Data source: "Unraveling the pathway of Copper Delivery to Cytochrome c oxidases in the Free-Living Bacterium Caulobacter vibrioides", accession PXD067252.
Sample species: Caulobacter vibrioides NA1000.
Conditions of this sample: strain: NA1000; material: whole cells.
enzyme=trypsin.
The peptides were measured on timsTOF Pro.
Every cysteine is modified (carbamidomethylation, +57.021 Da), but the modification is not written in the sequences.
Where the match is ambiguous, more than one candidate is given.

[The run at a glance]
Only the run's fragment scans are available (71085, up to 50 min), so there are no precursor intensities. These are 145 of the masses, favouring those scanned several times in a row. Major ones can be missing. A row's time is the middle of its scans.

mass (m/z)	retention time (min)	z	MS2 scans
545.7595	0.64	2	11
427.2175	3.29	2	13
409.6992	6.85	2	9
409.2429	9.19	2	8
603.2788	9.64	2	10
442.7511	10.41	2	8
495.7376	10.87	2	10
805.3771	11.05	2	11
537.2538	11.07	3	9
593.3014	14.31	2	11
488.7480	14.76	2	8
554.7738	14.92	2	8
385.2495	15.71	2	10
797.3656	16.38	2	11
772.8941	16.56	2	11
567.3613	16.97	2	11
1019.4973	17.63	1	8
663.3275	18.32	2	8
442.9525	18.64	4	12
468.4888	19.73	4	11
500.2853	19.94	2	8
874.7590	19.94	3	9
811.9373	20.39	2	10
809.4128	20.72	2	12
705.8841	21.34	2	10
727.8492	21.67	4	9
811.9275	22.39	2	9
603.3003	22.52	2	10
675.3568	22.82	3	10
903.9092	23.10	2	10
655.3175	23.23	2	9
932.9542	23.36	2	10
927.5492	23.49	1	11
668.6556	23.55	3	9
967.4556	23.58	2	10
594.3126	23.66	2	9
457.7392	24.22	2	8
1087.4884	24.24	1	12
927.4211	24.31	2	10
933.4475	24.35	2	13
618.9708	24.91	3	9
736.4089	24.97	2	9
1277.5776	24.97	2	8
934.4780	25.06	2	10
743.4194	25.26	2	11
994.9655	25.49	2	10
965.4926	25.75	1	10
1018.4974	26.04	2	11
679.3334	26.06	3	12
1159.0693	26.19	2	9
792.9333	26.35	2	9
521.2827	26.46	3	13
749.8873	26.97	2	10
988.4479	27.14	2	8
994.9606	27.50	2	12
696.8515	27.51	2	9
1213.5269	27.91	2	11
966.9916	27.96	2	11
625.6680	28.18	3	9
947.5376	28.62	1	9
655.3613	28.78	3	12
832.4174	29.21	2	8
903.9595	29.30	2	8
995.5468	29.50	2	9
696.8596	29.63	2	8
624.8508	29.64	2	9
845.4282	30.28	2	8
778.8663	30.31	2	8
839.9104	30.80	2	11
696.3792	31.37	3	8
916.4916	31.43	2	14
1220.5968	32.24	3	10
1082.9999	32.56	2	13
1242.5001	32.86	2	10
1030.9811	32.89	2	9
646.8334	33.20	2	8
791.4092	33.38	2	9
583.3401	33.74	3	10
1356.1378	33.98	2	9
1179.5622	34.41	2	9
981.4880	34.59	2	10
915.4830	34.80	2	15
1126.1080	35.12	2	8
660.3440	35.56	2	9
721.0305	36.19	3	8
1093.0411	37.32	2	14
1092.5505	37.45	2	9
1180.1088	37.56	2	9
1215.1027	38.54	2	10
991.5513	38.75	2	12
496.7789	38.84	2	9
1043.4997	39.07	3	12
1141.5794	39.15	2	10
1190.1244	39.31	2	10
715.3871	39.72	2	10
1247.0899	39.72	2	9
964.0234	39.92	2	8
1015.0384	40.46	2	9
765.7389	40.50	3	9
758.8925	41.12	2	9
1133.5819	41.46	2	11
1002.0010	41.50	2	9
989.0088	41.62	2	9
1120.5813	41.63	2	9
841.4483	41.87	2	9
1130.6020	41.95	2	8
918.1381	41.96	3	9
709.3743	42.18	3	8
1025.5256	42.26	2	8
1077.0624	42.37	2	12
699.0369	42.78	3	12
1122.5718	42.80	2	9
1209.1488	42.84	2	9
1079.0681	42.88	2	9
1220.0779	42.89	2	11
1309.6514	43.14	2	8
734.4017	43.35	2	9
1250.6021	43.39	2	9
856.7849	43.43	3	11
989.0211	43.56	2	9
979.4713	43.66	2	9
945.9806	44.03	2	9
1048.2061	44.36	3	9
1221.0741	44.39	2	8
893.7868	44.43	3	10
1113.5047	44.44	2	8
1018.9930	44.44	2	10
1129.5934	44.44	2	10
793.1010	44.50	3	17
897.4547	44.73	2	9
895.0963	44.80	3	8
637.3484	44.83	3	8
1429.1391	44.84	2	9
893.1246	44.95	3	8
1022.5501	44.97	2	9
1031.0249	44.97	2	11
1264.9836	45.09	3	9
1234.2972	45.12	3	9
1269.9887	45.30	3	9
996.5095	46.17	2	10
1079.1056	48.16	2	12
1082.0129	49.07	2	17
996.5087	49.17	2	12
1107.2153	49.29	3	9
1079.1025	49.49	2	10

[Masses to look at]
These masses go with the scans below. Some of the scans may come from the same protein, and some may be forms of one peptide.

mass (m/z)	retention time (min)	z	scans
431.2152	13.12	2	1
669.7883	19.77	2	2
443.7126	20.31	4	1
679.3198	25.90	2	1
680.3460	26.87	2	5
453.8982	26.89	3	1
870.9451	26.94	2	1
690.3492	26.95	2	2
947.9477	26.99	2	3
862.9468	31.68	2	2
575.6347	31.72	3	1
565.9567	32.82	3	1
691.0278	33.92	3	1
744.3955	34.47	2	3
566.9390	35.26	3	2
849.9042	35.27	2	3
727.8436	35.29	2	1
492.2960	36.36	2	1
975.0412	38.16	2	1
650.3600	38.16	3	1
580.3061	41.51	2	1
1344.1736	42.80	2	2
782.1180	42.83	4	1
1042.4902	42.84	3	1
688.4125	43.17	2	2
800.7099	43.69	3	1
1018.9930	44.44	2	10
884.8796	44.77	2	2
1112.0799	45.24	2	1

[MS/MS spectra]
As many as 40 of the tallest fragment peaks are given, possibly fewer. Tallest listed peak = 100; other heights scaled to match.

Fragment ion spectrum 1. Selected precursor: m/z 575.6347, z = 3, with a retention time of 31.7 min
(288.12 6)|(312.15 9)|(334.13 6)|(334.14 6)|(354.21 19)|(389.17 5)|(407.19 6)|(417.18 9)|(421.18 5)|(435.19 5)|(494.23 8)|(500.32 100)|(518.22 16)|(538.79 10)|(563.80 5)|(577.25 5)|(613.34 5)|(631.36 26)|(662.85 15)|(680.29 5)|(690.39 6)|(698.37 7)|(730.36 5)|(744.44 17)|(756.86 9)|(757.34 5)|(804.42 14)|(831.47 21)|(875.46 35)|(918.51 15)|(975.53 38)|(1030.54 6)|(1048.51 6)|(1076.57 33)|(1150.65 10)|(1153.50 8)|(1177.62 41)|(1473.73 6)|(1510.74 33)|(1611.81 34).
Call: LTDAFTTGSSIMPQKK (confidence 0.99)
From: Argininosuccinate lyase (argH, Q9A683)
Fragment ions:
(288.12 6) = TDA internal|(312.15 9) = b3-H2O|(334.13 6) = ?|(334.14 6) = ?|(354.21 19) = PQK internal|(389.17 5) = ?|(407.19 6) = FTTG internal|(417.18 9) = ?|(421.18 5) = ?|(435.19 5) = TDAF internal|(494.23 8) = ?|(500.32 100) = y4|(518.22 16) = ?|(538.79 10) = y10 2+|(563.80 5) = ?|(577.25 5) = ?|(613.34 5) = ?|(631.36 26) = y5|(662.85 15) = y12 2+|(680.29 5) = ?|(690.39 6) = ?|(698.37 7) = y13 2+|(730.36 5) = ?|(744.44 17) = y6|(756.86 9) = ?|(757.34 5) = ?|(804.42 14) = ?|(831.47 21) = y7|(875.46 35) = ?|(918.51 15) = y8|(975.53 38) = y9|(1030.54 6) = ?|(1048.51 6) = ?|(1076.57 33) = y10|(1150.65 10) = ?|(1153.50 8) = ?|(1177.62 41) = y11|(1473.73 6) = ?|(1510.74 33) = y14|(1611.81 34) = y15.

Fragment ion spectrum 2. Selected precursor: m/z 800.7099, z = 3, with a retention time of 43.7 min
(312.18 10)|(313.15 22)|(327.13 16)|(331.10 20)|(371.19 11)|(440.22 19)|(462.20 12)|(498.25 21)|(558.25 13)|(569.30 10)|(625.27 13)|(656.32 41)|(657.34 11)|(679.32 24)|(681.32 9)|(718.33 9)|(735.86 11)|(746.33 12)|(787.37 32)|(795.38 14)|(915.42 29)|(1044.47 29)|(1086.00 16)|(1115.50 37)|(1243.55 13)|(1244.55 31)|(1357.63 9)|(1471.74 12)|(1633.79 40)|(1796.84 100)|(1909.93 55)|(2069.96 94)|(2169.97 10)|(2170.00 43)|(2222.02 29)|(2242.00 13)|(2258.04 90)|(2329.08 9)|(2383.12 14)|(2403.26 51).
Call: AASTCIYYLLEAEQMSAWHR (confidence 0.99)
From: Cupin superfamily protein (CCNA_00552, A0A0H3C403)
Fragment ions:
(312.18 10) = y2|(313.15 22) = b4-H2O|(327.13 16) = YY internal|(331.10 20) = ?|(371.19 11) = ?|(440.22 19) = IYY internal|(462.20 12) = ?|(498.25 21) = y3|(558.25 13) = y9 2+|(569.30 10) = y4|(625.27 13) = ?|(656.32 41) = y5|(657.34 11) = ?|(679.32 24) = y11 2+|(681.32 9) = ?|(718.33 9) = ?|(735.86 11) = y12 2+|(746.33 12) = ?|(787.37 32) = y6|(795.38 14) = ?|(915.42 29) = y7|(1044.47 29) = y8|(1086.00 16) = y17 2+|(1115.50 37) = y9|(1243.55 13) = ?|(1244.55 31) = y10|(1357.63 9) = y11|(1471.74 12) = ?|(1633.79 40) = y13|(1796.84 100) = y14|(1909.93 55) = y15|(2069.96 94) = y16|(2169.97 10) = ?|(2170.00 43) = ?|(2222.02 29) = ?|(2242.00 13) = ?|(2258.04 90) = y18|(2329.08 9) = y19|(2383.12 14) = ?|(2403.26 51) = ?.

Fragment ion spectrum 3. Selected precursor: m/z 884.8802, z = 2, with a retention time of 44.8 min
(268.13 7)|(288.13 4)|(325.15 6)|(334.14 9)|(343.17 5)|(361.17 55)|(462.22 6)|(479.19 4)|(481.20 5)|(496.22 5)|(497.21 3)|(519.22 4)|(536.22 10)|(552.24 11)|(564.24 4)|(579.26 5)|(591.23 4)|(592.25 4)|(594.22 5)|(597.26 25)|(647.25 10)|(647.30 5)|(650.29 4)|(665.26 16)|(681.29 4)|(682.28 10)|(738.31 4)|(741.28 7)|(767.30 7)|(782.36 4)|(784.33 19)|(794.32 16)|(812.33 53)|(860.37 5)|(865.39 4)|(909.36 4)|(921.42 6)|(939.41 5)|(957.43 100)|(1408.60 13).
Call: FEGFEMAPPDWTPSTG (confidence 0.90)
From: Cupin superfamily protein (CCNA_00552, A0A0H3C403)
Fragment ions:
(268.13 7) = ?|(288.13 4) = WT internal|(325.15 6) = ?|(334.14 9) = b3|(343.17 5) = y4-H2O|(361.17 55) = y4|(462.22 6) = y5|(479.19 4) = FEMA internal|(481.20 5) = b4|(496.22 5) = PPDW internal|(497.21 3) = ?|(519.22 4) = ?|(536.22 10) = ?|(552.24 11) = ?|(564.24 4) = ?|(579.26 5) = ?|(591.23 4) = ?|(592.25 4) = b5-H2O|(594.22 5) = ?|(597.26 25) = PPDWT internal|(647.25 10) = ?|(647.30 5) = ?|(650.29 4) = ?|(665.26 16) = ?|(681.29 4) = ?|(682.28 10) = ?|(738.31 4) = ?|(741.28 7) = b6|(767.30 7) = ?|(782.36 4) = ?|(784.33 19) = a7|(794.32 16) = b7-H2O|(812.33 53) = b7|(860.37 5) = y8|(865.39 4) = ?|(909.36 4) = b8|(921.42 6) = ?|(939.41 5) = y9-H2O|(957.43 100) = y9|(1408.60 13) = b12.

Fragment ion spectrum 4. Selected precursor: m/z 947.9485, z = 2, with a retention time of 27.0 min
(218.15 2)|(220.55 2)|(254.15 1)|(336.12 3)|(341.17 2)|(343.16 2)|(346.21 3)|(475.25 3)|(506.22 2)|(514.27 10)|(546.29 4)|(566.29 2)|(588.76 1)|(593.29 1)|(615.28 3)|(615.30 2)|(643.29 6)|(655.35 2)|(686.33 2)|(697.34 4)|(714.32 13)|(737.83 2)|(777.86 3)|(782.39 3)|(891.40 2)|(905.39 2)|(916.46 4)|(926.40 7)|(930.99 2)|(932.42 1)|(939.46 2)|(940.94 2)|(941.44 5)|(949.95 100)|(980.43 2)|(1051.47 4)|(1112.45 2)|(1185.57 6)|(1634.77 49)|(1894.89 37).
Call: IM[Oxidation]PGVSATAACESTVADAK (confidence 0.90)
From: Zn-dependent hydrolase, glyoxalase II family (CCNA_00483, A0A0H3C6Y7)
Fragment ions:
(218.15 2) = y2|(220.55 2) = ?|(254.15 1) = PGV internal|(336.12 3) = ?|(341.17 2) = ?|(343.16 2) = ?|(346.21 3) = ?|(475.25 3) = ?|(506.22 2) = ?|(514.27 10) = b5|(546.29 4) = ?|(566.29 2) = ?|(588.76 1) = ?|(593.29 1) = ?|(615.28 3) = ?|(615.30 2) = ?|(643.29 6) = ?|(655.35 2) = ?|(686.33 2) = ?|(697.34 4) = ?|(714.32 13) = ?|(737.83 2) = ?|(777.86 3) = ?|(782.39 3) = ?|(891.40 2) = y18 2+|(905.39 2) = ?|(916.46 4) = ?|(926.40 7) = ?|(930.99 2) = ?|(932.42 1) = ?|(939.46 2) = ?|(940.94 2) = ?|(941.44 5) = ?|(949.95 100) = ?|(980.43 2) = y9|(1051.47 4) = y10|(1112.45 2) = ?|(1185.57 6) = ?|(1634.77 49) = y17|(1894.89 37) = parent.

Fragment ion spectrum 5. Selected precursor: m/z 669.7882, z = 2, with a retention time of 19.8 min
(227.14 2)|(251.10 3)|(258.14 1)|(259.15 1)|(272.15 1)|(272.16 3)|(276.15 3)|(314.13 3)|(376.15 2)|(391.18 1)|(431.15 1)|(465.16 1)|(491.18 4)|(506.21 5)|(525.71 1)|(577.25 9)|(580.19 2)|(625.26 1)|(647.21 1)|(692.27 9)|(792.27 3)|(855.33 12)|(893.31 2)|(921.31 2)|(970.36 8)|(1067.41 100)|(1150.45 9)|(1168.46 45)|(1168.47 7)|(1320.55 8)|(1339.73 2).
Call: AVTPDYDADDEK (confidence 0.99)
From: TIGR02300 family protein (CCNA_03705, A0A0H3CDT2)
Fragment ions:
(227.14 2) = ?|(251.10 3) = ?|(258.14 1) = y2-H2O|(259.15 1) = ?|(272.15 1) = ?|(272.16 3) = b3|(276.15 3) = y2|(314.13 3) = TPD internal|(376.15 2) = PDY internal|(391.18 1) = y3|(431.15 1) = ?|(465.16 1) = ?|(491.18 4) = PDYD internal|(506.21 5) = y4|(525.71 1) = ?|(577.25 9) = y5|(580.19 2) = ?|(625.26 1) = y11-H2O 2+|(647.21 1) = ?|(692.27 9) = y6|(792.27 3) = ?|(855.33 12) = y7|(893.31 2) = ?|(921.31 2) = ?|(970.36 8) = y8|(1067.41 100) = y9|(1150.45 9) = y10-H2O|(1168.46 45) = y10|(1168.47 7) = ?|(1320.55 8) = ?|(1339.73 2) = ?.

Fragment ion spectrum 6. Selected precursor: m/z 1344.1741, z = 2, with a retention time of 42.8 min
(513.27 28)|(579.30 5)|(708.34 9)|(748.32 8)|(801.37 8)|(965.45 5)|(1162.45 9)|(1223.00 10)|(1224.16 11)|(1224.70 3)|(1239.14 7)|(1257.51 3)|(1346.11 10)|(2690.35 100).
Call: VDAVETWHYYAGAPISLTLSPPDGK (confidence 0.60)
From: Cupin superfamily protein (CCNA_00552, A0A0H3C403), if the peptide is right
Fragment ions:
(513.27 28) = y5|(579.30 5) = ?|(708.34 9) = ?|(748.32 8) = ?|(801.37 8) = b7|(965.45 5) = ?|(1162.45 9) = ?|(1223.00 10) = ?|(1224.16 11) = ?|(1224.70 3) = y12|(1239.14 7) = ?|(1257.51 3) = ?|(1346.11 10) = ?|(2690.35 100) = ?.

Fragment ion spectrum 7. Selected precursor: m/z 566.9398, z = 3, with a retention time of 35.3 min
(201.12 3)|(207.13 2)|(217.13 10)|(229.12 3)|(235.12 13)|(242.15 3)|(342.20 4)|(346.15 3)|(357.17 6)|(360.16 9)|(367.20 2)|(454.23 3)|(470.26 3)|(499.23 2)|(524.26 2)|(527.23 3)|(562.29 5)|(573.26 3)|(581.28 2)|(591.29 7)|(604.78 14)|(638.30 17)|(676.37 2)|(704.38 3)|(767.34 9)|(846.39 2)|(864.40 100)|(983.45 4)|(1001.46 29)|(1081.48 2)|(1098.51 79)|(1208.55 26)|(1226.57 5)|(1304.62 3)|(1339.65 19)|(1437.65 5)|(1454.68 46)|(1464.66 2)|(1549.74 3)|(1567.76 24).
Call: MLDLQPHPEGGWYR (confidence 0.99)
From: Cupin superfamily protein (CCNA_00552, A0A0H3C403)
Fragment ions:
(201.12 3) = LD-CO internal|(207.13 2) = PH-CO internal|(217.13 10) = a2|(229.12 3) = LD internal|(235.12 13) = PH internal|(242.15 3) = LQ internal|(342.20 4) = LDL internal|(346.15 3) = ?|(357.17 6) = DLQ internal|(360.16 9) = b3|(367.20 2) = ?|(454.23 3) = DLQP internal|(470.26 3) = LDLQ internal|(499.23 2) = ?|(524.26 2) = y3|(527.23 3) = PEGGW internal|(562.29 5) = ?|(573.26 3) = ?|(581.28 2) = y4|(591.29 7) = ?|(604.78 14) = y10-H2O 2+|(638.30 17) = y5|(676.37 2) = ?|(704.38 3) = ?|(767.34 9) = y6|(846.39 2) = y7-H2O|(864.40 100) = y7|(983.45 4) = y8-H2O|(1001.46 29) = y8|(1081.48 2) = y9-NH3|(1098.51 79) = y9|(1208.55 26) = ?|(1226.57 5) = y10|(1304.62 3) = ?|(1339.65 19) = y11|(1437.65 5) = y12-NH3|(1454.68 46) = y12|(1464.66 2) = ?|(1549.74 3) = ?|(1567.76 24) = y13.

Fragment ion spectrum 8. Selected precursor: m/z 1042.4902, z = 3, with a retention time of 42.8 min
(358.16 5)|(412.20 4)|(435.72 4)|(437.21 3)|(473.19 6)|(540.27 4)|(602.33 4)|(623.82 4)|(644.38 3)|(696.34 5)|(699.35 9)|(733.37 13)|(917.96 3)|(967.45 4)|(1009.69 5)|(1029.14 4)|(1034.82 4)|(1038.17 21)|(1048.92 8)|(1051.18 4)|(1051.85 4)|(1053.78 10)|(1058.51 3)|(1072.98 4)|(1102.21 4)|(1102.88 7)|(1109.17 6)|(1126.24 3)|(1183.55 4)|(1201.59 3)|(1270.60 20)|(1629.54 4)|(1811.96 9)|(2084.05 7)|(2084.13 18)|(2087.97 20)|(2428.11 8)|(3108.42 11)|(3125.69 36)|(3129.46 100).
Call: VEDELLSGTFPFRDEYEDIHMNIEAR (confidence 0.60)
From: Argininosuccinate lyase (argH, Q9A683), if the peptide is right
Fragment ions:
(358.16 5) = ?|(412.20 4) = ?|(435.72 4) = y7 2+|(437.21 3) = ?|(473.19 6) = b4|(540.27 4) = ?|(602.33 4) = y5|(623.82 4) = ?|(644.38 3) = ?|(696.34 5) = ?|(699.35 9) = b6|(733.37 13) = y6|(917.96 3) = ?|(967.45 4) = ?|(1009.69 5) = ?|(1029.14 4) = ?|(1034.82 4) = ?|(1038.17 21) = ?|(1048.92 8) = ?|(1051.18 4) = ?|(1051.85 4) = ?|(1053.78 10) = ?|(1058.51 3) = ?|(1072.98 4) = ?|(1102.21 4) = ?|(1102.88 7) = ?|(1109.17 6) = ?|(1126.24 3) = ?|(1183.55 4) = ?|(1201.59 3) = ?|(1270.60 20) = y21 2+|(1629.54 4) = ?|(1811.96 9) = ?|(2084.05 7) = ?|(2084.13 18) = ?|(2087.97 20) = ?|(2428.11 8) = ?|(3108.42 11) = ?|(3125.69 36) = ?|(3129.46 100) = ?.

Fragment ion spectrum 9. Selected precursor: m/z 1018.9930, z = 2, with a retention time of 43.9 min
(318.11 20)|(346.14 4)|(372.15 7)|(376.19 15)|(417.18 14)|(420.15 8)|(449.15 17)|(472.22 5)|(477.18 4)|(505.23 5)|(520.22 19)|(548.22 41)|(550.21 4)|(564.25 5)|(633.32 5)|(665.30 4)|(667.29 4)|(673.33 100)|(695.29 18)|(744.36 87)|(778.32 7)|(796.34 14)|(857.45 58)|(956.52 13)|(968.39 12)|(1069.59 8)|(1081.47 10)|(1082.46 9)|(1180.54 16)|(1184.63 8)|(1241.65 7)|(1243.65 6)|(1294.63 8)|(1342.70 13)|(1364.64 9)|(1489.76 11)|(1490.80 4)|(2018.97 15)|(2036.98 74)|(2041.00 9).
Call: MADMVFTGDLVLAPAEGSGR (confidence 0.99)
From: Zn-dependent hydrolase, glyoxalase II family (CCNA_00483, A0A0H3C6Y7)
Fragment ions:
(318.11 20) = b3|(346.14 4) = DMV internal|(372.15 7) = ?|(376.19 15) = y4|(417.18 14) = ADMV internal|(420.15 8) = ?|(449.15 17) = b4|(472.22 5) = ?|(477.18 4) = ?|(505.23 5) = y5|(520.22 19) = a5|(548.22 41) = b5|(550.21 4) = ?|(564.25 5) = ?|(633.32 5) = ?|(665.30 4) = ?|(667.29 4) = a6|(673.33 100) = y7|(695.29 18) = b6|(744.36 87) = y8|(778.32 7) = b7-H2O|(796.34 14) = b7|(857.45 58) = y9|(956.52 13) = y10|(968.39 12) = b9|(1069.59 8) = y11|(1081.47 10) = b10|(1082.46 9) = ?|(1180.54 16) = b11|(1184.63 8) = y12|(1241.65 7) = y13|(1243.65 6) = ?|(1294.63 8) = ?|(1342.70 13) = y14|(1364.64 9) = ?|(1489.76 11) = y15|(1490.80 4) = ?|(2018.97 15) = ?|(2036.98 74) = parent|(2041.00 9) = ?.

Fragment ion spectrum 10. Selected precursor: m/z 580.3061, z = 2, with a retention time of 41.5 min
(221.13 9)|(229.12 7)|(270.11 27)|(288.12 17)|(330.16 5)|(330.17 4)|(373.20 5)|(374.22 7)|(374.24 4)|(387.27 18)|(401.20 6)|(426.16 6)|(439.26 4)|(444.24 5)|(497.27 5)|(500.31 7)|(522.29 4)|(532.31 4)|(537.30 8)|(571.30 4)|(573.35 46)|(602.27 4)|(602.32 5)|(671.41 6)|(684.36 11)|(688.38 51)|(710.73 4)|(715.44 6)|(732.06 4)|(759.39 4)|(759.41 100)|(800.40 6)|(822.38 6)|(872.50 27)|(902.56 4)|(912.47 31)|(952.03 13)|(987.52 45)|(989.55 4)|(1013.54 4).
Call: ATDLADWLVR (confidence 0.99)
From: Argininosuccinate lyase (argH, Q9A683)
Fragment ions:
(221.13 9) = ?|(229.12 7) = ?|(270.11 27) = b3-H2O|(288.12 17) = b3|(330.16 5) = ?|(330.17 4) = ?|(373.20 5) = ?|(374.22 7) = ?|(374.24 4) = ?|(387.27 18) = y3|(401.20 6) = b4|(426.16 6) = ?|(439.26 4) = ?|(444.24 5) = ?|(497.27 5) = ?|(500.31 7) = ?|(522.29 4) = ?|(532.31 4) = ?|(537.30 8) = ?|(571.30 4) = parent-H2O 2+|(573.35 46) = y4|(602.27 4) = ?|(602.32 5) = ?|(671.41 6) = ?|(684.36 11) = ?|(688.38 51) = y5|(710.73 4) = ?|(715.44 6) = ?|(732.06 4) = ?|(759.39 4) = ?|(759.41 100) = y6|(800.40 6) = ?|(822.38 6) = ?|(872.50 27) = y7|(902.56 4) = ?|(912.47 31) = ?|(952.03 13) = ?|(987.52 45) = y8|(989.55 4) = ?|(1013.54 4) = ?.

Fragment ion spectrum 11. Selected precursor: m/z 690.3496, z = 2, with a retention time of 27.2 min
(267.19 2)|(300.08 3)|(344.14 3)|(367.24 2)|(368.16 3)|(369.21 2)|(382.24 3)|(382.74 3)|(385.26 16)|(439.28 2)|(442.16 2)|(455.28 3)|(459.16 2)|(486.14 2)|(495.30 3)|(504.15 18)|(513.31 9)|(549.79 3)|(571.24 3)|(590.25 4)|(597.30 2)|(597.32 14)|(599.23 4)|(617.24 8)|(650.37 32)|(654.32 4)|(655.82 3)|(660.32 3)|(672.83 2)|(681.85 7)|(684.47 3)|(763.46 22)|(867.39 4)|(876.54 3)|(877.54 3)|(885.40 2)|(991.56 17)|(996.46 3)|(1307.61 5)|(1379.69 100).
Call: ADSDDIIHQPLR (confidence 0.99)
From: Transcriptional regulator (B7Z12_01695, A0A258DEK6)
Fragment ions:
(267.19 2) = ?|(300.08 3) = ?|(344.14 3) = ?|(367.24 2) = ?|(368.16 3) = ?|(369.21 2) = ?|(382.24 3) = ?|(382.74 3) = ?|(385.26 16) = y3|(439.28 2) = ?|(442.16 2) = ?|(455.28 3) = ?|(459.16 2) = ?|(486.14 2) = b5-H2O|(495.30 3) = y4-H2O|(504.15 18) = b5|(513.31 9) = y4|(549.79 3) = ?|(571.24 3) = ?|(590.25 4) = ?|(597.30 2) = ?|(597.32 14) = y10 2+|(599.23 4) = b6-H2O|(617.24 8) = b6|(650.37 32) = y5|(654.32 4) = ?|(655.82 3) = ?|(660.32 3) = ?|(672.83 2) = ?|(681.85 7) = parent-NH3 2+|(684.47 3) = ?|(763.46 22) = y6|(867.39 4) = b8|(876.54 3) = y7|(877.54 3) = ?|(885.40 2) = ?|(991.56 17) = y8|(996.46 3) = ?|(1307.61 5) = ?|(1379.69 100) = parent.

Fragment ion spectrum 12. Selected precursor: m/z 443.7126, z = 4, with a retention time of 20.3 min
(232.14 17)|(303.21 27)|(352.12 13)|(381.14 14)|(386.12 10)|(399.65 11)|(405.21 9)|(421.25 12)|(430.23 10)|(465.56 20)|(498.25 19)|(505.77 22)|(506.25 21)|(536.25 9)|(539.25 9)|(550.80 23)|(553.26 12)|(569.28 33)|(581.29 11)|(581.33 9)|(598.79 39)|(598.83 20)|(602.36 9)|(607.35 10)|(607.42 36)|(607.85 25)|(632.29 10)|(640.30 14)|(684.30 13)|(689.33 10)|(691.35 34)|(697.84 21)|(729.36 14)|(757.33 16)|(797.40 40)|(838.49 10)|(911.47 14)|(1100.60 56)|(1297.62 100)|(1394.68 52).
Call: VYDPTGEGIRDAHEGR (confidence 0.99)
From: Poly(A) polymerase/tRNA-nucleotidyltransferase (CCNA_00413, A0A0H3C6S6)
Fragment ions:
(232.14 17) = y2|(303.21 27) = ?|(352.12 13) = ?|(381.14 14) = ?|(386.12 10) = ?|(399.65 11) = ?|(405.21 9) = ?|(421.25 12) = ?|(430.23 10) = ?|(465.56 20) = y13 3+|(498.25 19) = y4|(505.77 22) = y9 2+|(506.25 21) = ?|(536.25 9) = ?|(539.25 9) = ?|(550.80 23) = ?|(553.26 12) = ?|(569.28 33) = y5|(581.29 11) = ?|(581.33 9) = ?|(598.79 39) = y11 2+|(598.83 20) = ?|(602.36 9) = ?|(607.35 10) = ?|(607.42 36) = ?|(607.85 25) = ?|(632.29 10) = ?|(640.30 14) = y12-H2O 2+|(684.30 13) = y6|(689.33 10) = y13-NH3 2+|(691.35 34) = ?|(697.84 21) = y13 2+|(729.36 14) = ?|(757.33 16) = ?|(797.40 40) = ?|(838.49 10) = ?|(911.47 14) = ?|(1100.60 56) = ?|(1297.62 100) = y12|(1394.68 52) = y13.

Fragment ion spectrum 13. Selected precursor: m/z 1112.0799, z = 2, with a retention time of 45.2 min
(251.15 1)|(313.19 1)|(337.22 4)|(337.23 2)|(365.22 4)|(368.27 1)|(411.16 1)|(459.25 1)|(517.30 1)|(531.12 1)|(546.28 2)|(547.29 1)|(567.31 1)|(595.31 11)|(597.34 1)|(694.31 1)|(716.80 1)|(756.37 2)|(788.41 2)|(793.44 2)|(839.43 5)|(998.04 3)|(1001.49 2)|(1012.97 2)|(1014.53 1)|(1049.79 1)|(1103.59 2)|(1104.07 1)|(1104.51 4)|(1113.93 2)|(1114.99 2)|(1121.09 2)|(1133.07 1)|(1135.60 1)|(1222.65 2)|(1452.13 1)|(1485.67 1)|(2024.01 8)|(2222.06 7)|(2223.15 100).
Call: AKPVDTTLESFVFEISGAPSK (confidence 0.90)
From: Acetolactate synthase small subunit (CCNA_02186, A0A0H3CBE5)
Fragment ions:
(251.15 1) = ?|(313.19 1) = y3-H2O|(337.22 4) = ?|(337.23 2) = ?|(365.22 4) = ?|(368.27 1) = ?|(411.16 1) = ?|(459.25 1) = y5|(517.30 1) = ?|(531.12 1) = ?|(546.28 2) = y6|(547.29 1) = ?|(567.31 1) = ?|(595.31 11) = b11 2+|(597.34 1) = ?|(694.31 1) = ?|(716.80 1) = ?|(756.37 2) = ?|(788.41 2) = y8|(793.44 2) = ?|(839.43 5) = b15 2+|(998.04 3) = ?|(1001.49 2) = ?|(1012.97 2) = ?|(1014.53 1) = ?|(1049.79 1) = ?|(1103.59 2) = ?|(1104.07 1) = ?|(1104.51 4) = ?|(1113.93 2) = ?|(1114.99 2) = ?|(1121.09 2) = ?|(1133.07 1) = ?|(1135.60 1) = ?|(1222.65 2) = ?|(1452.13 1) = ?|(1485.67 1) = ?|(2024.01 8) = y19|(2222.06 7) = ?|(2223.15 100) = parent.

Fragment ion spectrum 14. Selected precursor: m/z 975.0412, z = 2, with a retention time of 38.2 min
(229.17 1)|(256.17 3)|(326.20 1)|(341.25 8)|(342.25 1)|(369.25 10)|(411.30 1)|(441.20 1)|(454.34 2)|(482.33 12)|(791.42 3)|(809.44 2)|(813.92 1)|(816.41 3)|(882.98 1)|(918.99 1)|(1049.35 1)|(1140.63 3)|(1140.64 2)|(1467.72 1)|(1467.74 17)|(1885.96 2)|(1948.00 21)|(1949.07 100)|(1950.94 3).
Call: LAALIPDDPKVAEQLAER (confidence 0.90)
From: Poly(A) polymerase/tRNA-nucleotidyltransferase (CCNA_00413, A0A0H3C6S6)
Fragment ions:
(229.17 1) = ?|(256.17 3) = b3|(326.20 1) = ?|(341.25 8) = a4|(342.25 1) = ?|(369.25 10) = b4|(411.30 1) = ?|(441.20 1) = IPDD internal|(454.34 2) = a5|(482.33 12) = b5|(791.42 3) = ?|(809.44 2) = b8|(813.92 1) = ?|(816.41 3) = ?|(882.98 1) = y16 2+|(918.99 1) = ?|(1049.35 1) = ?|(1140.63 3) = ?|(1140.64 2) = y10|(1467.72 1) = ?|(1467.74 17) = y13|(1885.96 2) = ?|(1948.00 21) = ?|(1949.07 100) = parent|(1950.94 3) = ?.

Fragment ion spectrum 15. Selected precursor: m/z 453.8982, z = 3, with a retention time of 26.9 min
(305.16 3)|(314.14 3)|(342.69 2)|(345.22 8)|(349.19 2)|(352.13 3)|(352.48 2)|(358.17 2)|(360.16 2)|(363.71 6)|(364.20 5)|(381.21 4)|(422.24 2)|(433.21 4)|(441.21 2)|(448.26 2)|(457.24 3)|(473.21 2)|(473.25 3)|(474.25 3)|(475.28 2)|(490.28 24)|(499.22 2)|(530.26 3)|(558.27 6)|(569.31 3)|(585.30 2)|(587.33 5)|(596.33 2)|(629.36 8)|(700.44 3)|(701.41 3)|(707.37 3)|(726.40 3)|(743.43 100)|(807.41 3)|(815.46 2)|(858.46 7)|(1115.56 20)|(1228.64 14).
Call: MLAADDPRPAFR (confidence 0.90)
From: Poly(A) polymerase/tRNA-nucleotidyltransferase (CCNA_00413, A0A0H3C6S6)
Fragment ions:
(305.16 3) = y2-NH3|(314.14 3) = ?|(342.69 2) = ?|(345.22 8) = ?|(349.19 2) = ?|(352.13 3) = ?|(352.48 2) = ?|(358.17 2) = ?|(360.16 2) = ?|(363.71 6) = y6-NH3 2+|(364.20 5) = ?|(381.21 4) = ?|(422.24 2) = ?|(433.21 4) = ?|(441.21 2) = ?|(448.26 2) = ?|(457.24 3) = ?|(473.21 2) = ?|(473.25 3) = y4-NH3|(474.25 3) = ?|(475.28 2) = ?|(490.28 24) = y4|(499.22 2) = ?|(530.26 3) = ?|(558.27 6) = ?|(569.31 3) = ?|(585.30 2) = ?|(587.33 5) = ?|(596.33 2) = ?|(629.36 8) = y5-NH3|(700.44 3) = ?|(701.41 3) = ?|(707.37 3) = ?|(726.40 3) = y6-NH3|(743.43 100) = y6|(807.41 3) = ?|(815.46 2) = ?|(858.46 7) = y7|(1115.56 20) = y10|(1228.64 14) = y11.

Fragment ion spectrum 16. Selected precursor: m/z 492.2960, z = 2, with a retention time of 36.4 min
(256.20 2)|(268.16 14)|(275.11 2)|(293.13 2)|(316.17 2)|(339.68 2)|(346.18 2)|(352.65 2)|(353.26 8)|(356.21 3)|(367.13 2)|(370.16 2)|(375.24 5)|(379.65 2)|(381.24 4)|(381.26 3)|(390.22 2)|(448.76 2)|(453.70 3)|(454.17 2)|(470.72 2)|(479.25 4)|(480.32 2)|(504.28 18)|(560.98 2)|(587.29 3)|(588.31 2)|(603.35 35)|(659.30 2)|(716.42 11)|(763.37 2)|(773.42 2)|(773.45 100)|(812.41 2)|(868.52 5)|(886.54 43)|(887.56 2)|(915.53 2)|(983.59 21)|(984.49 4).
Call: PLGLVELSR (confidence 0.99)
From: Acetolactate synthase small subunit (CCNA_02186, A0A0H3CBE5)
Fragment ions:
(256.20 2) = ?|(268.16 14) = b3|(275.11 2) = ?|(293.13 2) = ?|(316.17 2) = ?|(339.68 2) = ?|(346.18 2) = ?|(352.65 2) = ?|(353.26 8) = a4|(356.21 3) = ?|(367.13 2) = ?|(370.16 2) = ?|(375.24 5) = y3|(379.65 2) = ?|(381.24 4) = b4|(381.26 3) = ?|(390.22 2) = ?|(448.76 2) = ?|(453.70 3) = ?|(454.17 2) = ?|(470.72 2) = ?|(479.25 4) = ?|(480.32 2) = b5|(504.28 18) = y4|(560.98 2) = ?|(587.29 3) = ?|(588.31 2) = ?|(603.35 35) = y5|(659.30 2) = ?|(716.42 11) = y6|(763.37 2) = ?|(773.42 2) = ?|(773.45 100) = y7|(812.41 2) = ?|(868.52 5) = y8-H2O|(886.54 43) = y8|(887.56 2) = ?|(915.53 2) = ?|(983.59 21) = parent|(984.49 4) = ?.

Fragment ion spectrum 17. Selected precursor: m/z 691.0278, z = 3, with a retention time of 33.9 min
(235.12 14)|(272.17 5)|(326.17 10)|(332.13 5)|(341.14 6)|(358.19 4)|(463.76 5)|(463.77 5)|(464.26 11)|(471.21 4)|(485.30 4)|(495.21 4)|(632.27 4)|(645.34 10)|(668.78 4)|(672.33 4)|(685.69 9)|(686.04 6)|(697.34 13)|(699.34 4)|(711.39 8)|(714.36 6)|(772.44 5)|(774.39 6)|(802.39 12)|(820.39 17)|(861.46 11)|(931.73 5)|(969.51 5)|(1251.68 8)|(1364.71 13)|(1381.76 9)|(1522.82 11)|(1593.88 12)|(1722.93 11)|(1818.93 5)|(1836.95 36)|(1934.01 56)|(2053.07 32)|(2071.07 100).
Call: HPDQATAVPLDLVGGGDRPR (confidence 0.99)
From: Secreted polysaccharide polymerase hfsI (hfsI, A0A0H3C622)
Fragment ions:
(235.12 14) = b2|(272.17 5) = y2|(326.17 10) = PLD internal|(332.13 5) = b3-H2O|(341.14 6) = PDQ internal|(358.19 4) = ?|(463.76 5) = y9 2+|(463.77 5) = ?|(464.26 11) = ?|(471.21 4) = ?|(485.30 4) = ?|(495.21 4) = ?|(632.27 4) = b6-H2O|(645.34 10) = y19 3+|(668.78 4) = ?|(672.33 4) = ?|(685.69 9) = ?|(686.04 6) = ?|(697.34 13) = y7-NH3|(699.34 4) = ?|(711.39 8) = y14 2+|(714.36 6) = y7|(772.44 5) = ?|(774.39 6) = ?|(802.39 12) = b8-H2O|(820.39 17) = b8|(861.46 11) = y17 2+|(931.73 5) = ?|(969.51 5) = ?|(1251.68 8) = y12|(1364.71 13) = ?|(1381.76 9) = ?|(1522.82 11) = y15|(1593.88 12) = y16|(1722.93 11) = ?|(1818.93 5) = y18-H2O|(1836.95 36) = y18|(1934.01 56) = y19|(2053.07 32) = ?|(2071.07 100) = parent.

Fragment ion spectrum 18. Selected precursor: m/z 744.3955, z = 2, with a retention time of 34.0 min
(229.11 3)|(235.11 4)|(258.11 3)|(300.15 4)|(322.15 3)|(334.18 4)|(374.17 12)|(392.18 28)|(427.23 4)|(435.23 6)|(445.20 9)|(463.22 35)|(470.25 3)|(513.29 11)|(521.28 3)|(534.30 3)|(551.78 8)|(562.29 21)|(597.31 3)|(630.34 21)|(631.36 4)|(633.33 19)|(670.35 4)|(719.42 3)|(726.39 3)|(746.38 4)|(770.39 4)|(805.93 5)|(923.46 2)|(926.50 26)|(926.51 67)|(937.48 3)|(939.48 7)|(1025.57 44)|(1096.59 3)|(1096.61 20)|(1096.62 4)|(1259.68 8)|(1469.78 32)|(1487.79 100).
Call: EVYAVLT[Dehydrated]PAASAASR (confidence 0.30)
From: Argininosuccinate lyase (argH, Q9A683), if the peptide is right
Fragment ions:
(229.11 3) = b2|(235.11 4) = YA internal|(258.11 3) = ?|(300.15 4) = ?|(322.15 3) = ?|(334.18 4) = VYA internal|(374.17 12) = b3-H2O|(392.18 28) = b3|(427.23 4) = ?|(435.23 6) = a4|(445.20 9) = b4-H2O|(463.22 35) = b4|(470.25 3) = ?|(513.29 11) = y11 2+|(521.28 3) = ?|(534.30 3) = a5|(551.78 8) = ?|(562.29 21) = b5|(597.31 3) = ?|(630.34 21) = y13 2+|(631.36 4) = ?|(633.33 19) = y7|(670.35 4) = ?|(719.42 3) = ?|(726.39 3) = ?|(746.38 4) = ?|(770.39 4) = ?|(805.93 5) = ?|(923.46 2) = ?|(926.50 26) = b9|(926.51 67) = ?|(937.48 3) = ?|(939.48 7) = ?|(1025.57 44) = y11|(1096.59 3) = ?|(1096.61 20) = y12|(1096.62 4) = ?|(1259.68 8) = y13|(1469.78 32) = ?|(1487.79 100) = parent.

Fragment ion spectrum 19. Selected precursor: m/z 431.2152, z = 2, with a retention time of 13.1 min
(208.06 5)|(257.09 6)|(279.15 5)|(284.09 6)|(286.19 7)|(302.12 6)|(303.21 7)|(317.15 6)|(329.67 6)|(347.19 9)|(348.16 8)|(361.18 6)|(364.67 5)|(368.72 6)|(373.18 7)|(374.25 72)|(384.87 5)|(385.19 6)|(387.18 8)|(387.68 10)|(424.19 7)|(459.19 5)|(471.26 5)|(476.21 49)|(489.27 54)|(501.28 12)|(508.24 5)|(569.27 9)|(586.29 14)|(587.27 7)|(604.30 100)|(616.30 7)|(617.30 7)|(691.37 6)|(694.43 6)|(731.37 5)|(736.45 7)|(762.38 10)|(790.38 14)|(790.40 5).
Call: AWDDARK (confidence 0.99)
From: Zn-dependent hydrolase, glyoxalase II family (CCNA_00483, A0A0H3C6Y7)
Fragment ions:
(208.06 5) = ?|(257.09 6) = ?|(279.15 5) = ?|(284.09 6) = ?|(286.19 7) = y2-NH3|(302.12 6) = ?|(303.21 7) = y2|(317.15 6) = ?|(329.67 6) = ?|(347.19 9) = ?|(348.16 8) = ?|(361.18 6) = ?|(364.67 5) = ?|(368.72 6) = ?|(373.18 7) = ?|(374.25 72) = y3|(384.87 5) = ?|(385.19 6) = ?|(387.18 8) = y6-NH3 2+|(387.68 10) = ?|(424.19 7) = ?|(459.19 5) = ?|(471.26 5) = y4-H2O|(476.21 49) = ?|(489.27 54) = y4|(501.28 12) = ?|(508.24 5) = ?|(569.27 9) = ?|(586.29 14) = y5-H2O|(587.27 7) = y5-NH3|(604.30 100) = y5|(616.30 7) = ?|(617.30 7) = ?|(691.37 6) = ?|(694.43 6) = ?|(731.37 5) = ?|(736.45 7) = ?|(762.38 10) = ?|(790.38 14) = y6|(790.40 5) = ?.

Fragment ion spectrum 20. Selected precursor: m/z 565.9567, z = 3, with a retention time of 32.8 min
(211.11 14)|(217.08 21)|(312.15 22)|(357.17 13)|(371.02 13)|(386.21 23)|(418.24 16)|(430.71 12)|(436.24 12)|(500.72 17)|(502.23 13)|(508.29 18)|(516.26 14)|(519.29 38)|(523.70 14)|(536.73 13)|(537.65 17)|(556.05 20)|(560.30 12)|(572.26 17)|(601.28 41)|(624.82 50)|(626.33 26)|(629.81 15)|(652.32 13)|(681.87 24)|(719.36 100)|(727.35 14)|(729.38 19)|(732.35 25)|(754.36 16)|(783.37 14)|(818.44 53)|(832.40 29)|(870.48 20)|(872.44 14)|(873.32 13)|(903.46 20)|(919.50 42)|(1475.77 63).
Call: GYNIESLTVAETDRK (confidence 0.99)
From: Acetolactate synthase small subunit (CCNA_02186, A0A0H3CBE5)
Fragment ions:
(211.11 14) = ?|(217.08 21) = ?|(312.15 22) = ?|(357.17 13) = ?|(371.02 13) = ?|(386.21 23) = ?|(418.24 16) = y3|(430.71 12) = ?|(436.24 12) = ?|(500.72 17) = ?|(502.23 13) = ?|(508.29 18) = ?|(516.26 14) = ?|(519.29 38) = y4|(523.70 14) = ?|(536.73 13) = ?|(537.65 17) = ?|(556.05 20) = ?|(560.30 12) = y10 2+|(572.26 17) = ?|(601.28 41) = ?|(624.82 50) = y11 2+|(626.33 26) = ?|(629.81 15) = ?|(652.32 13) = ?|(681.87 24) = ?|(719.36 100) = y6|(727.35 14) = ?|(729.38 19) = y13-H2O 2+|(732.35 25) = ?|(754.36 16) = ?|(783.37 14) = ?|(818.44 53) = y7|(832.40 29) = ?|(870.48 20) = ?|(872.44 14) = ?|(873.32 13) = ?|(903.46 20) = ?|(919.50 42) = ?|(1475.77 63) = y13.

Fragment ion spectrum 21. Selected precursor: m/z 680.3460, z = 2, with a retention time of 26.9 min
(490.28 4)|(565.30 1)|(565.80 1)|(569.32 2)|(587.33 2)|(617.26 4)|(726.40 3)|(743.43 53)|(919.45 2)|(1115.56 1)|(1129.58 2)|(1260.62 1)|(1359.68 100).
The same neutral mass as scan 15, in a different charge state and at about the same time. Recurring here: scan 15's y4, y6 and y10.
Call: MLAADDPRPAFR (confidence 0.90)
From: Poly(A) polymerase/tRNA-nucleotidyltransferase (CCNA_00413, A0A0H3C6S6)
Fragment ions:
(490.28 4) = y4|(565.30 1) = ?|(565.80 1) = ?|(569.32 2) = PRPAF internal|(587.33 2) = ?|(617.26 4) = b6|(726.40 3) = y6-NH3|(743.43 53) = y6|(919.45 2) = ?|(1115.56 1) = y10|(1129.58 2) = ?|(1260.62 1) = ?|(1359.68 100) = parent.

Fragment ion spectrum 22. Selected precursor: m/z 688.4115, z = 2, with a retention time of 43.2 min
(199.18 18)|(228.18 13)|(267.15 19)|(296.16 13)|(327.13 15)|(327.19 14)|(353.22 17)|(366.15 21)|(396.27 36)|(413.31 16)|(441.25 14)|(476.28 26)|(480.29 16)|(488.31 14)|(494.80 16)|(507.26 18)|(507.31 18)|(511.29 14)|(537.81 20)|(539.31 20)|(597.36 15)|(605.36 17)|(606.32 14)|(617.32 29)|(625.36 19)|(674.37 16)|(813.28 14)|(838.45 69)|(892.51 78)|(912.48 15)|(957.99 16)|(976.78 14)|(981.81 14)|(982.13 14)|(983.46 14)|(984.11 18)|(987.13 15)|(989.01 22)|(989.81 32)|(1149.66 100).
Call: ILGSLTTLTVVMK (confidence 0.90)
From: Argininosuccinate lyase (argH, Q9A683)
Fragment ions:
(199.18 18) = ?|(228.18 13) = ?|(267.15 19) = ?|(296.16 13) = ?|(327.13 15) = ?|(327.19 14) = ?|(353.22 17) = b4-H2O|(366.15 21) = ?|(396.27 36) = ?|(413.31 16) = ?|(441.25 14) = ?|(476.28 26) = y4|(480.29 16) = ?|(488.31 14) = ?|(494.80 16) = ?|(507.26 18) = ?|(507.31 18) = ?|(511.29 14) = ?|(537.81 20) = y10-H2O 2+|(539.31 20) = ?|(597.36 15) = ?|(605.36 17) = ?|(606.32 14) = ?|(617.32 29) = ?|(625.36 19) = ?|(674.37 16) = ?|(813.28 14) = ?|(838.45 69) = ?|(892.51 78) = y8|(912.48 15) = ?|(957.99 16) = ?|(976.78 14) = ?|(981.81 14) = ?|(982.13 14) = ?|(983.46 14) = ?|(984.11 18) = ?|(987.13 15) = ?|(989.01 22) = ?|(989.81 32) = ?|(1149.66 100) = y11.

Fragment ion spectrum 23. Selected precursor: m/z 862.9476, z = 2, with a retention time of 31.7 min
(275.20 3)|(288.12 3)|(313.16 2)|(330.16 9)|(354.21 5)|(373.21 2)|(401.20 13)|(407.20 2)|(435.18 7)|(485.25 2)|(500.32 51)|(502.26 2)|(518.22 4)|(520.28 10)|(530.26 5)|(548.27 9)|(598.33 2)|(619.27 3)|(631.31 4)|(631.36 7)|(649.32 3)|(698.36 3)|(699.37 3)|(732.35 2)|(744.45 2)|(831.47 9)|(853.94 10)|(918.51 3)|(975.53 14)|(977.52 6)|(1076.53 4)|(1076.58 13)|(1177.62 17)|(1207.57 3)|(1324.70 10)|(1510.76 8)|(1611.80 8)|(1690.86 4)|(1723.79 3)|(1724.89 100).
Same neutral mass as scan 1, at another charge and at about the same time. Shared peaks include scan 1's y7, y8, y9, y10, y11, y13 2+, y14 and y15.
Call: LTDAFTTGSSIMPQKK (confidence 0.99)
From: Argininosuccinate lyase (argH, Q9A683)
Fragment ions:
(275.20 3) = y2|(288.12 3) = ?|(313.16 2) = ?|(330.16 9) = b3|(354.21 5) = ?|(373.21 2) = a4|(401.20 13) = b4|(407.20 2) = ?|(435.18 7) = TDAF internal|(485.25 2) = MPQK internal|(500.32 51) = y4|(502.26 2) = ?|(518.22 4) = ?|(520.28 10) = a5|(530.26 5) = b5-H2O|(548.27 9) = b5|(598.33 2) = ?|(619.27 3) = ?|(631.31 4) = b6-H2O|(631.36 7) = y5|(649.32 3) = b6|(698.36 3) = y13 2+|(699.37 3) = ?|(732.35 2) = b7-H2O|(744.45 2) = y6|(831.47 9) = y7|(853.94 10) = parent-H2O 2+|(918.51 3) = y8|(975.53 14) = y9|(977.52 6) = ?|(1076.53 4) = b11-H2O|(1076.58 13) = y10|(1177.62 17) = y11|(1207.57 3) = b12-H2O|(1324.70 10) = y12|(1510.76 8) = y14|(1611.80 8) = y15|(1690.86 4) = ?|(1723.79 3) = ?|(1724.89 100) = parent.

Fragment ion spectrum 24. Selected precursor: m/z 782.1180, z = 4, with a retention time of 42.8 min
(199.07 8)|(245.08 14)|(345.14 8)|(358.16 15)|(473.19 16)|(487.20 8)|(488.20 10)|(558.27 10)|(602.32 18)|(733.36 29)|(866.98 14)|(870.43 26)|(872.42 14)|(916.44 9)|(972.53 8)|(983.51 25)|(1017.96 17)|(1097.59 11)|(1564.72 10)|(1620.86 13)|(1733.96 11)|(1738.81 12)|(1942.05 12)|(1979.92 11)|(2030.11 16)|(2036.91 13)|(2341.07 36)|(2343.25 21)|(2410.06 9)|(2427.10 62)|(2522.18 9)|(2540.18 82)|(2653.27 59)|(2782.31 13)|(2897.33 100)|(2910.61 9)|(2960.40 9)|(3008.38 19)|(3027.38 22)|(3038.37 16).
Call: VEDELLSGTFPFRDEYEDIHMNIEAR (confidence 0.90)
From: Argininosuccinate lyase (argH, Q9A683)
Fragment ions:
(199.07 8) = ?|(245.08 14) = ED internal|(345.14 8) = ?|(358.16 15) = DEL internal|(473.19 16) = b4|(487.20 8) = EDEL internal|(488.20 10) = ?|(558.27 10) = ?|(602.32 18) = y5|(733.36 29) = y6|(866.98 14) = ?|(870.43 26) = y7|(872.42 14) = ?|(916.44 9) = ?|(972.53 8) = ?|(983.51 25) = y8|(1017.96 17) = y16 2+|(1097.59 11) = ?|(1564.72 10) = ?|(1620.86 13) = ?|(1733.96 11) = ?|(1738.81 12) = ?|(1942.05 12) = ?|(1979.92 11) = ?|(2030.11 16) = ?|(2036.91 13) = ?|(2341.07 36) = ?|(2343.25 21) = ?|(2410.06 9) = y20-NH3|(2427.10 62) = y20|(2522.18 9) = y21-H2O|(2540.18 82) = y21|(2653.27 59) = y22|(2782.31 13) = y23|(2897.33 100) = y24|(2910.61 9) = ?|(2960.40 9) = ?|(3008.38 19) = y25-H2O|(3027.38 22) = ?|(3038.37 16) = ?.

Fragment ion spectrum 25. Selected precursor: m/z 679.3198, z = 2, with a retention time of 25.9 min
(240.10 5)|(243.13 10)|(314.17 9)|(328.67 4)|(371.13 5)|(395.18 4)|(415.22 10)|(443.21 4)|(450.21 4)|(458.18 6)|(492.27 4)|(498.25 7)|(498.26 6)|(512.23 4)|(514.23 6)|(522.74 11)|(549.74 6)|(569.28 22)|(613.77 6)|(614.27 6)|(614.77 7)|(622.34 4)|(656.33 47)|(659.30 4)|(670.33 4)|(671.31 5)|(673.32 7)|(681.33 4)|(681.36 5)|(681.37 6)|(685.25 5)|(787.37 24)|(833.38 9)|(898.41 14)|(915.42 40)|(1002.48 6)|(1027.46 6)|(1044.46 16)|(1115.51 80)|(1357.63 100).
Compared with scan 2, the neutral mass is about 1042.48 Da lighter. Recurring here: scan 2's y3, y4, y5, y6, y7, y8 and y9.
Call: LEAEQMSAWHR (confidence 0.99)
From: Cupin superfamily protein (CCNA_00552, A0A0H3C403)
Fragment ions:
(240.10 5) = ?|(243.13 10) = b2|(314.17 9) = b3|(328.67 4) = y5 2+|(371.13 5) = ?|(395.18 4) = AWH internal|(415.22 10) = a4|(443.21 4) = b4|(450.21 4) = ?|(458.18 6) = EAEQ internal|(492.27 4) = ?|(498.25 7) = ?|(498.26 6) = y3|(512.23 4) = ?|(514.23 6) = y8-NH3 2+|(522.74 11) = y8 2+|(549.74 6) = y9-NH3 2+|(569.28 22) = y4|(613.77 6) = y10-H2O 2+|(614.27 6) = y10-NH3 2+|(614.77 7) = ?|(622.34 4) = ?|(656.33 47) = y5|(659.30 4) = ?|(670.33 4) = ?|(671.31 5) = ?|(673.32 7) = ?|(681.33 4) = ?|(681.36 5) = ?|(681.37 6) = ?|(685.25 5) = ?|(787.37 24) = y6|(833.38 9) = ?|(898.41 14) = y7-NH3|(915.42 40) = y7|(1002.48 6) = ?|(1027.46 6) = y8-NH3|(1044.46 16) = y8|(1115.51 80) = y9|(1357.63 100) = parent.

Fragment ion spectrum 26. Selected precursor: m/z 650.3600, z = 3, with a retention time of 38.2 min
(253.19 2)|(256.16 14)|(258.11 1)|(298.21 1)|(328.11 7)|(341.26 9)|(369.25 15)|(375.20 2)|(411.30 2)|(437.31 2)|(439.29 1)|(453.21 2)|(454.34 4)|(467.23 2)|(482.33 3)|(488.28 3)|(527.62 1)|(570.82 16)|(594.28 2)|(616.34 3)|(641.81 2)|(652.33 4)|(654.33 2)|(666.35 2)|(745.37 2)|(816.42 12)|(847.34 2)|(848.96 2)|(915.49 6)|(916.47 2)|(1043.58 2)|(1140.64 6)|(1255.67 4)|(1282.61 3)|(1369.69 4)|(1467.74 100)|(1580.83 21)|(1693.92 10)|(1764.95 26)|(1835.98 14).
The same neutral mass as scan 14, in a different charge state and at about the same time. Shared peaks include scan 14's b3, b4, b5, y10 and y13.
Call: LAALIPDDPKVAEQLAER (confidence 0.99)
From: Poly(A) polymerase/tRNA-nucleotidyltransferase (CCNA_00413, A0A0H3C6S6)
Fragment ions:
(253.19 2) = ?|(256.16 14) = b3|(258.11 1) = EQ internal|(298.21 1) = ?|(328.11 7) = PDD internal|(341.26 9) = a4|(369.25 15) = b4|(375.20 2) = y3|(411.30 2) = ?|(437.31 2) = ?|(439.29 1) = ?|(453.21 2) = ?|(454.34 4) = a5|(467.23 2) = ?|(482.33 3) = b5|(488.28 3) = y4|(527.62 1) = ?|(570.82 16) = y10 2+|(594.28 2) = ?|(616.34 3) = y5|(641.81 2) = ?|(652.33 4) = PDDPKV internal|(654.33 2) = ?|(666.35 2) = ?|(745.37 2) = y6|(816.42 12) = y7|(847.34 2) = ?|(848.96 2) = ?|(915.49 6) = y8|(916.47 2) = ?|(1043.58 2) = y9|(1140.64 6) = y10|(1255.67 4) = y11|(1282.61 3) = ?|(1369.69 4) = ?|(1467.74 100) = y13|(1580.83 21) = y14|(1693.92 10) = y15|(1764.95 26) = y16|(1835.98 14) = y17.

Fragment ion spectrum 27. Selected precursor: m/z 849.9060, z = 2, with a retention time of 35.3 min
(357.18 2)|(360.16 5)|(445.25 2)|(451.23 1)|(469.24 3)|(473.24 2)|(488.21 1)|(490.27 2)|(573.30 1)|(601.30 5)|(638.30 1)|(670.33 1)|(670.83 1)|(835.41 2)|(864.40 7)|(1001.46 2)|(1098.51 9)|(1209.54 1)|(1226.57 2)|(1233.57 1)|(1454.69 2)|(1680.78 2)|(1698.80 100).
The same neutral mass as scan 7, at another charge and at about the same time. Shared peaks include that scan's b3, y5, y7, y8, y9, y10 and y12.
Call: MLDLQPHPEGGWYR (confidence 0.99)
From: Cupin superfamily protein (CCNA_00552, A0A0H3C403)
Fragment ions:
(357.18 2) = DLQ internal|(360.16 5) = b3|(445.25 2) = a4|(451.23 1) = ?|(469.24 3) = ?|(473.24 2) = b4|(488.21 1) = ?|(490.27 2) = ?|(573.30 1) = a5|(601.30 5) = b5|(638.30 1) = y5|(670.33 1) = y11 2+|(670.83 1) = y11 2+ isotope|(835.41 2) = b7|(864.40 7) = y7|(1001.46 2) = y8|(1098.51 9) = y9|(1209.54 1) = y10-NH3|(1226.57 2) = y10|(1233.57 1) = ?|(1454.69 2) = y12|(1680.78 2) = ?|(1698.80 100) = parent.

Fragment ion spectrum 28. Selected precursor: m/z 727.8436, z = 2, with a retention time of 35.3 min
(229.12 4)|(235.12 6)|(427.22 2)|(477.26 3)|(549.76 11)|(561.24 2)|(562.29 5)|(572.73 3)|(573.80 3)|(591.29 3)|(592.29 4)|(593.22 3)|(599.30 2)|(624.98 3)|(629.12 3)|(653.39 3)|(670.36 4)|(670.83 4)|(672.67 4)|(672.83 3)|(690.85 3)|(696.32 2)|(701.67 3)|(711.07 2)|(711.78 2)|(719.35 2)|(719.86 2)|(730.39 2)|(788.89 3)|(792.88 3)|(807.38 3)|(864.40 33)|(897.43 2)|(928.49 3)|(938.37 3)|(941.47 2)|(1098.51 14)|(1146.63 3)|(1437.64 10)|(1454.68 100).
Call: DLQPHPEGGWYR (confidence 0.30)
From: Cupin superfamily protein (CCNA_00552, A0A0H3C403), if the peptide is right
Fragment ions:
(229.12 4) = b2|(235.12 6) = ?|(427.22 2) = ?|(477.26 3) = ?|(549.76 11) = y9 2+|(561.24 2) = ?|(562.29 5) = ?|(572.73 3) = ?|(573.80 3) = ?|(591.29 3) = b5|(592.29 4) = ?|(593.22 3) = ?|(599.30 2) = ?|(624.98 3) = ?|(629.12 3) = ?|(653.39 3) = ?|(670.36 4) = ?|(670.83 4) = ?|(672.67 4) = ?|(672.83 3) = ?|(690.85 3) = ?|(696.32 2) = ?|(701.67 3) = ?|(711.07 2) = ?|(711.78 2) = ?|(719.35 2) = ?|(719.86 2) = ?|(730.39 2) = ?|(788.89 3) = ?|(792.88 3) = ?|(807.38 3) = ?|(864.40 33) = y7|(897.43 2) = ?|(928.49 3) = ?|(938.37 3) = ?|(941.47 2) = ?|(1098.51 14) = y9|(1146.63 3) = ?|(1437.64 10) = ?|(1454.68 100) = parent.

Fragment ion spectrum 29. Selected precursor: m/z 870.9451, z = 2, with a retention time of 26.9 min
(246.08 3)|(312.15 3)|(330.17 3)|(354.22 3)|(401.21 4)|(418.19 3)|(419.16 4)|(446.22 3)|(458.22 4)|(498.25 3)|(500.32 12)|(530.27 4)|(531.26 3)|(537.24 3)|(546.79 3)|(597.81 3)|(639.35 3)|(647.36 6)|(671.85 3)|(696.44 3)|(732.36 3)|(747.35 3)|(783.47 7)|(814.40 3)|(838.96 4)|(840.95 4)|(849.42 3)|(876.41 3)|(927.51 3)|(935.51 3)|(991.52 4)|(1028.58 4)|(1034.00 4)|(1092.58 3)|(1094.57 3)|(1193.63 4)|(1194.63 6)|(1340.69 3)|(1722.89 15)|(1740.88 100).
Relative to scan 1, the neutral mass is about 15.99 Da heavier. Shared peaks include scan 1's y4. Moved by the same mass, divided by the ion's charge: scan 1's y5 to 647.36, y9 to 991.52, y10 to 1092.58, y10 2+ to 546.79, y11 to 1193.63.
Call: LTDAFTTGSSIM[Oxidation]PQKK (confidence 0.99)
From: Argininosuccinate lyase (argH, Q9A683)
Fragment ions:
(246.08 3) = ?|(312.15 3) = b3-H2O|(330.17 3) = b3|(354.22 3) = PQK internal|(401.21 4) = b4|(418.19 3) = ?|(419.16 4) = ?|(446.22 3) = ?|(458.22 4) = ?|(498.25 3) = ?|(500.32 12) = y4|(530.27 4) = b5-H2O|(531.26 3) = ?|(537.24 3) = ?|(546.79 3) = y10 2+|(597.81 3) = ?|(639.35 3) = ?|(647.36 6) = y5|(671.85 3) = ?|(696.44 3) = y6-CH4SO|(732.36 3) = b7-H2O|(747.35 3) = ?|(783.47 7) = y7-CH4SO|(814.40 3) = y15 2+|(838.96 4) = ?|(840.95 4) = ?|(849.42 3) = ?|(876.41 3) = b9-H2O|(927.51 3) = ?|(935.51 3) = ?|(991.52 4) = y9|(1028.58 4) = y10-CH4SO|(1034.00 4) = ?|(1092.58 3) = y10|(1094.57 3) = ?|(1193.63 4) = y11|(1194.63 6) = y11 isotope|(1340.69 3) = y12|(1722.89 15) = ?|(1740.88 100) = parent.

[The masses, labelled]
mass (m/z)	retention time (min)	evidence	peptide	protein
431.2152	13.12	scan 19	AWDDARK	Zn-dependent hydrolase, glyoxalase II family (A0A0H3C6Y7)
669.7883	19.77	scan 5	AVTPDYDADDEK	TIGR02300 family protein (A0A0H3CDT2)
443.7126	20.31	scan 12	VYDPTGEGIRDAHEGR	Poly(A) polymerase/tRNA-nucleotidyltransferase (A0A0H3C6S6)
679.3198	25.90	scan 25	LEAEQMSAWHR	Cupin superfamily protein (A0A0H3C403)
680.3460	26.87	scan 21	MLAADDPRPAFR	Poly(A) polymerase/tRNA-nucleotidyltransferase (A0A0H3C6S6)
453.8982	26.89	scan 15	MLAADDPRPAFR	Poly(A) polymerase/tRNA-nucleotidyltransferase (A0A0H3C6S6)
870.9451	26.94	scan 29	LTDAFTTGSSIM[Oxidation]PQKK	argH
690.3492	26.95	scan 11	ADSDDIIHQPLR	Transcriptional regulator (A0A258DEK6)
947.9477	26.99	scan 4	IM[Oxidation]PGVSATAACESTVADAK	Zn-dependent hydrolase, glyoxalase II family (A0A0H3C6Y7)
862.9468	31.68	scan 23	LTDAFTTGSSIMPQKK	argH
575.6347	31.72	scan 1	LTDAFTTGSSIMPQKK	argH
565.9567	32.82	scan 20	GYNIESLTVAETDRK	Acetolactate synthase small subunit (A0A0H3CBE5)
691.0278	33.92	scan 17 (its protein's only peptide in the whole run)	HPDQATAVPLDLVGGGDRPR	hfsI (rests on one peptide)
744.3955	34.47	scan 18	EVYAVLT[Dehydrated]PAASAASR (only a guess)	argH, if the peptide is right
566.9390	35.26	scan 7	MLDLQPHPEGGWYR	Cupin superfamily protein (A0A0H3C403)
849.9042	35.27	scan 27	MLDLQPHPEGGWYR	Cupin superfamily protein (A0A0H3C403)
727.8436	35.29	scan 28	DLQPHPEGGWYR (only a guess)	Cupin superfamily protein (A0A0H3C403), if the peptide is right
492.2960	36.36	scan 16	PLGLVELSR	Acetolactate synthase small subunit (A0A0H3CBE5)
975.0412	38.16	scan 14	LAALIPDDPKVAEQLAER	Poly(A) polymerase/tRNA-nucleotidyltransferase (A0A0H3C6S6)
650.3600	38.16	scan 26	LAALIPDDPKVAEQLAER	Poly(A) polymerase/tRNA-nucleotidyltransferase (A0A0H3C6S6)
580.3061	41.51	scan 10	ATDLADWLVR	argH
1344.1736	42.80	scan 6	VDAVETWHYYAGAPISLTLSPPDGK (uncertain)	Cupin superfamily protein (A0A0H3C403), if the peptide is right
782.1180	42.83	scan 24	VEDELLSGTFPFRDEYEDIHMNIEAR	argH
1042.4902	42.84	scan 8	VEDELLSGTFPFRDEYEDIHMNIEAR (uncertain)	argH, if the peptide is right
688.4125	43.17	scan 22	ILGSLTTLTVVMK	argH
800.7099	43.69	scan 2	AASTCIYYLLEAEQMSAWHR	Cupin superfamily protein (A0A0H3C403)
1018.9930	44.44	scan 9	MADMVFTGDLVLAPAEGSGR	Zn-dependent hydrolase, glyoxalase II family (A0A0H3C6Y7)
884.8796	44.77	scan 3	FEGFEMAPPDWTPSTG	Cupin superfamily protein (A0A0H3C403)
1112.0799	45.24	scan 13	AKPVDTTLESFVFEISGAPSK	Acetolactate synthase small subunit (A0A0H3CBE5)

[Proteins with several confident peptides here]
- Scans 1, 10, 22, 23, 24 and 29: 4 peptides of Argininosuccinate lyase (argH, Q9A683). These scans cover residues 63-88, 266-281, 296-308 and 364-373 of its 455 residues. Scans 8 and 18 may belong here too.
- Scans 2, 3, 7, 25 and 27: 4 peptides of Cupin superfamily protein (CCNA_00552, A0A0H3C403). These scans cover residues 23-36, 49-68 and 141-156 of its 156 residues. Scans 6 and 28 may belong here too.
- Scans 4, 9 and 19: 3 peptides of Zn-dependent hydrolase, glyoxalase II family (CCNA_00483, A0A0H3C6Y7). These scans cover residues 154-173, 184-190 and 200-218 of its 281 residues.
- Scans 12, 14, 15, 21 and 26: 3 peptides of Poly(A) polymerase/tRNA-nucleotidyltransferase (CCNA_00413, A0A0H3C6S6). These scans cover residues 139-154, 217-228 and 269-286 of its 417 residues.
- Scans 13, 16 and 20: 3 peptides of Acetolactate synthase small subunit (CCNA_02186, A0A0H3CBE5). These scans cover residues 49-63, 134-154 and 164-172 of its 185 residues.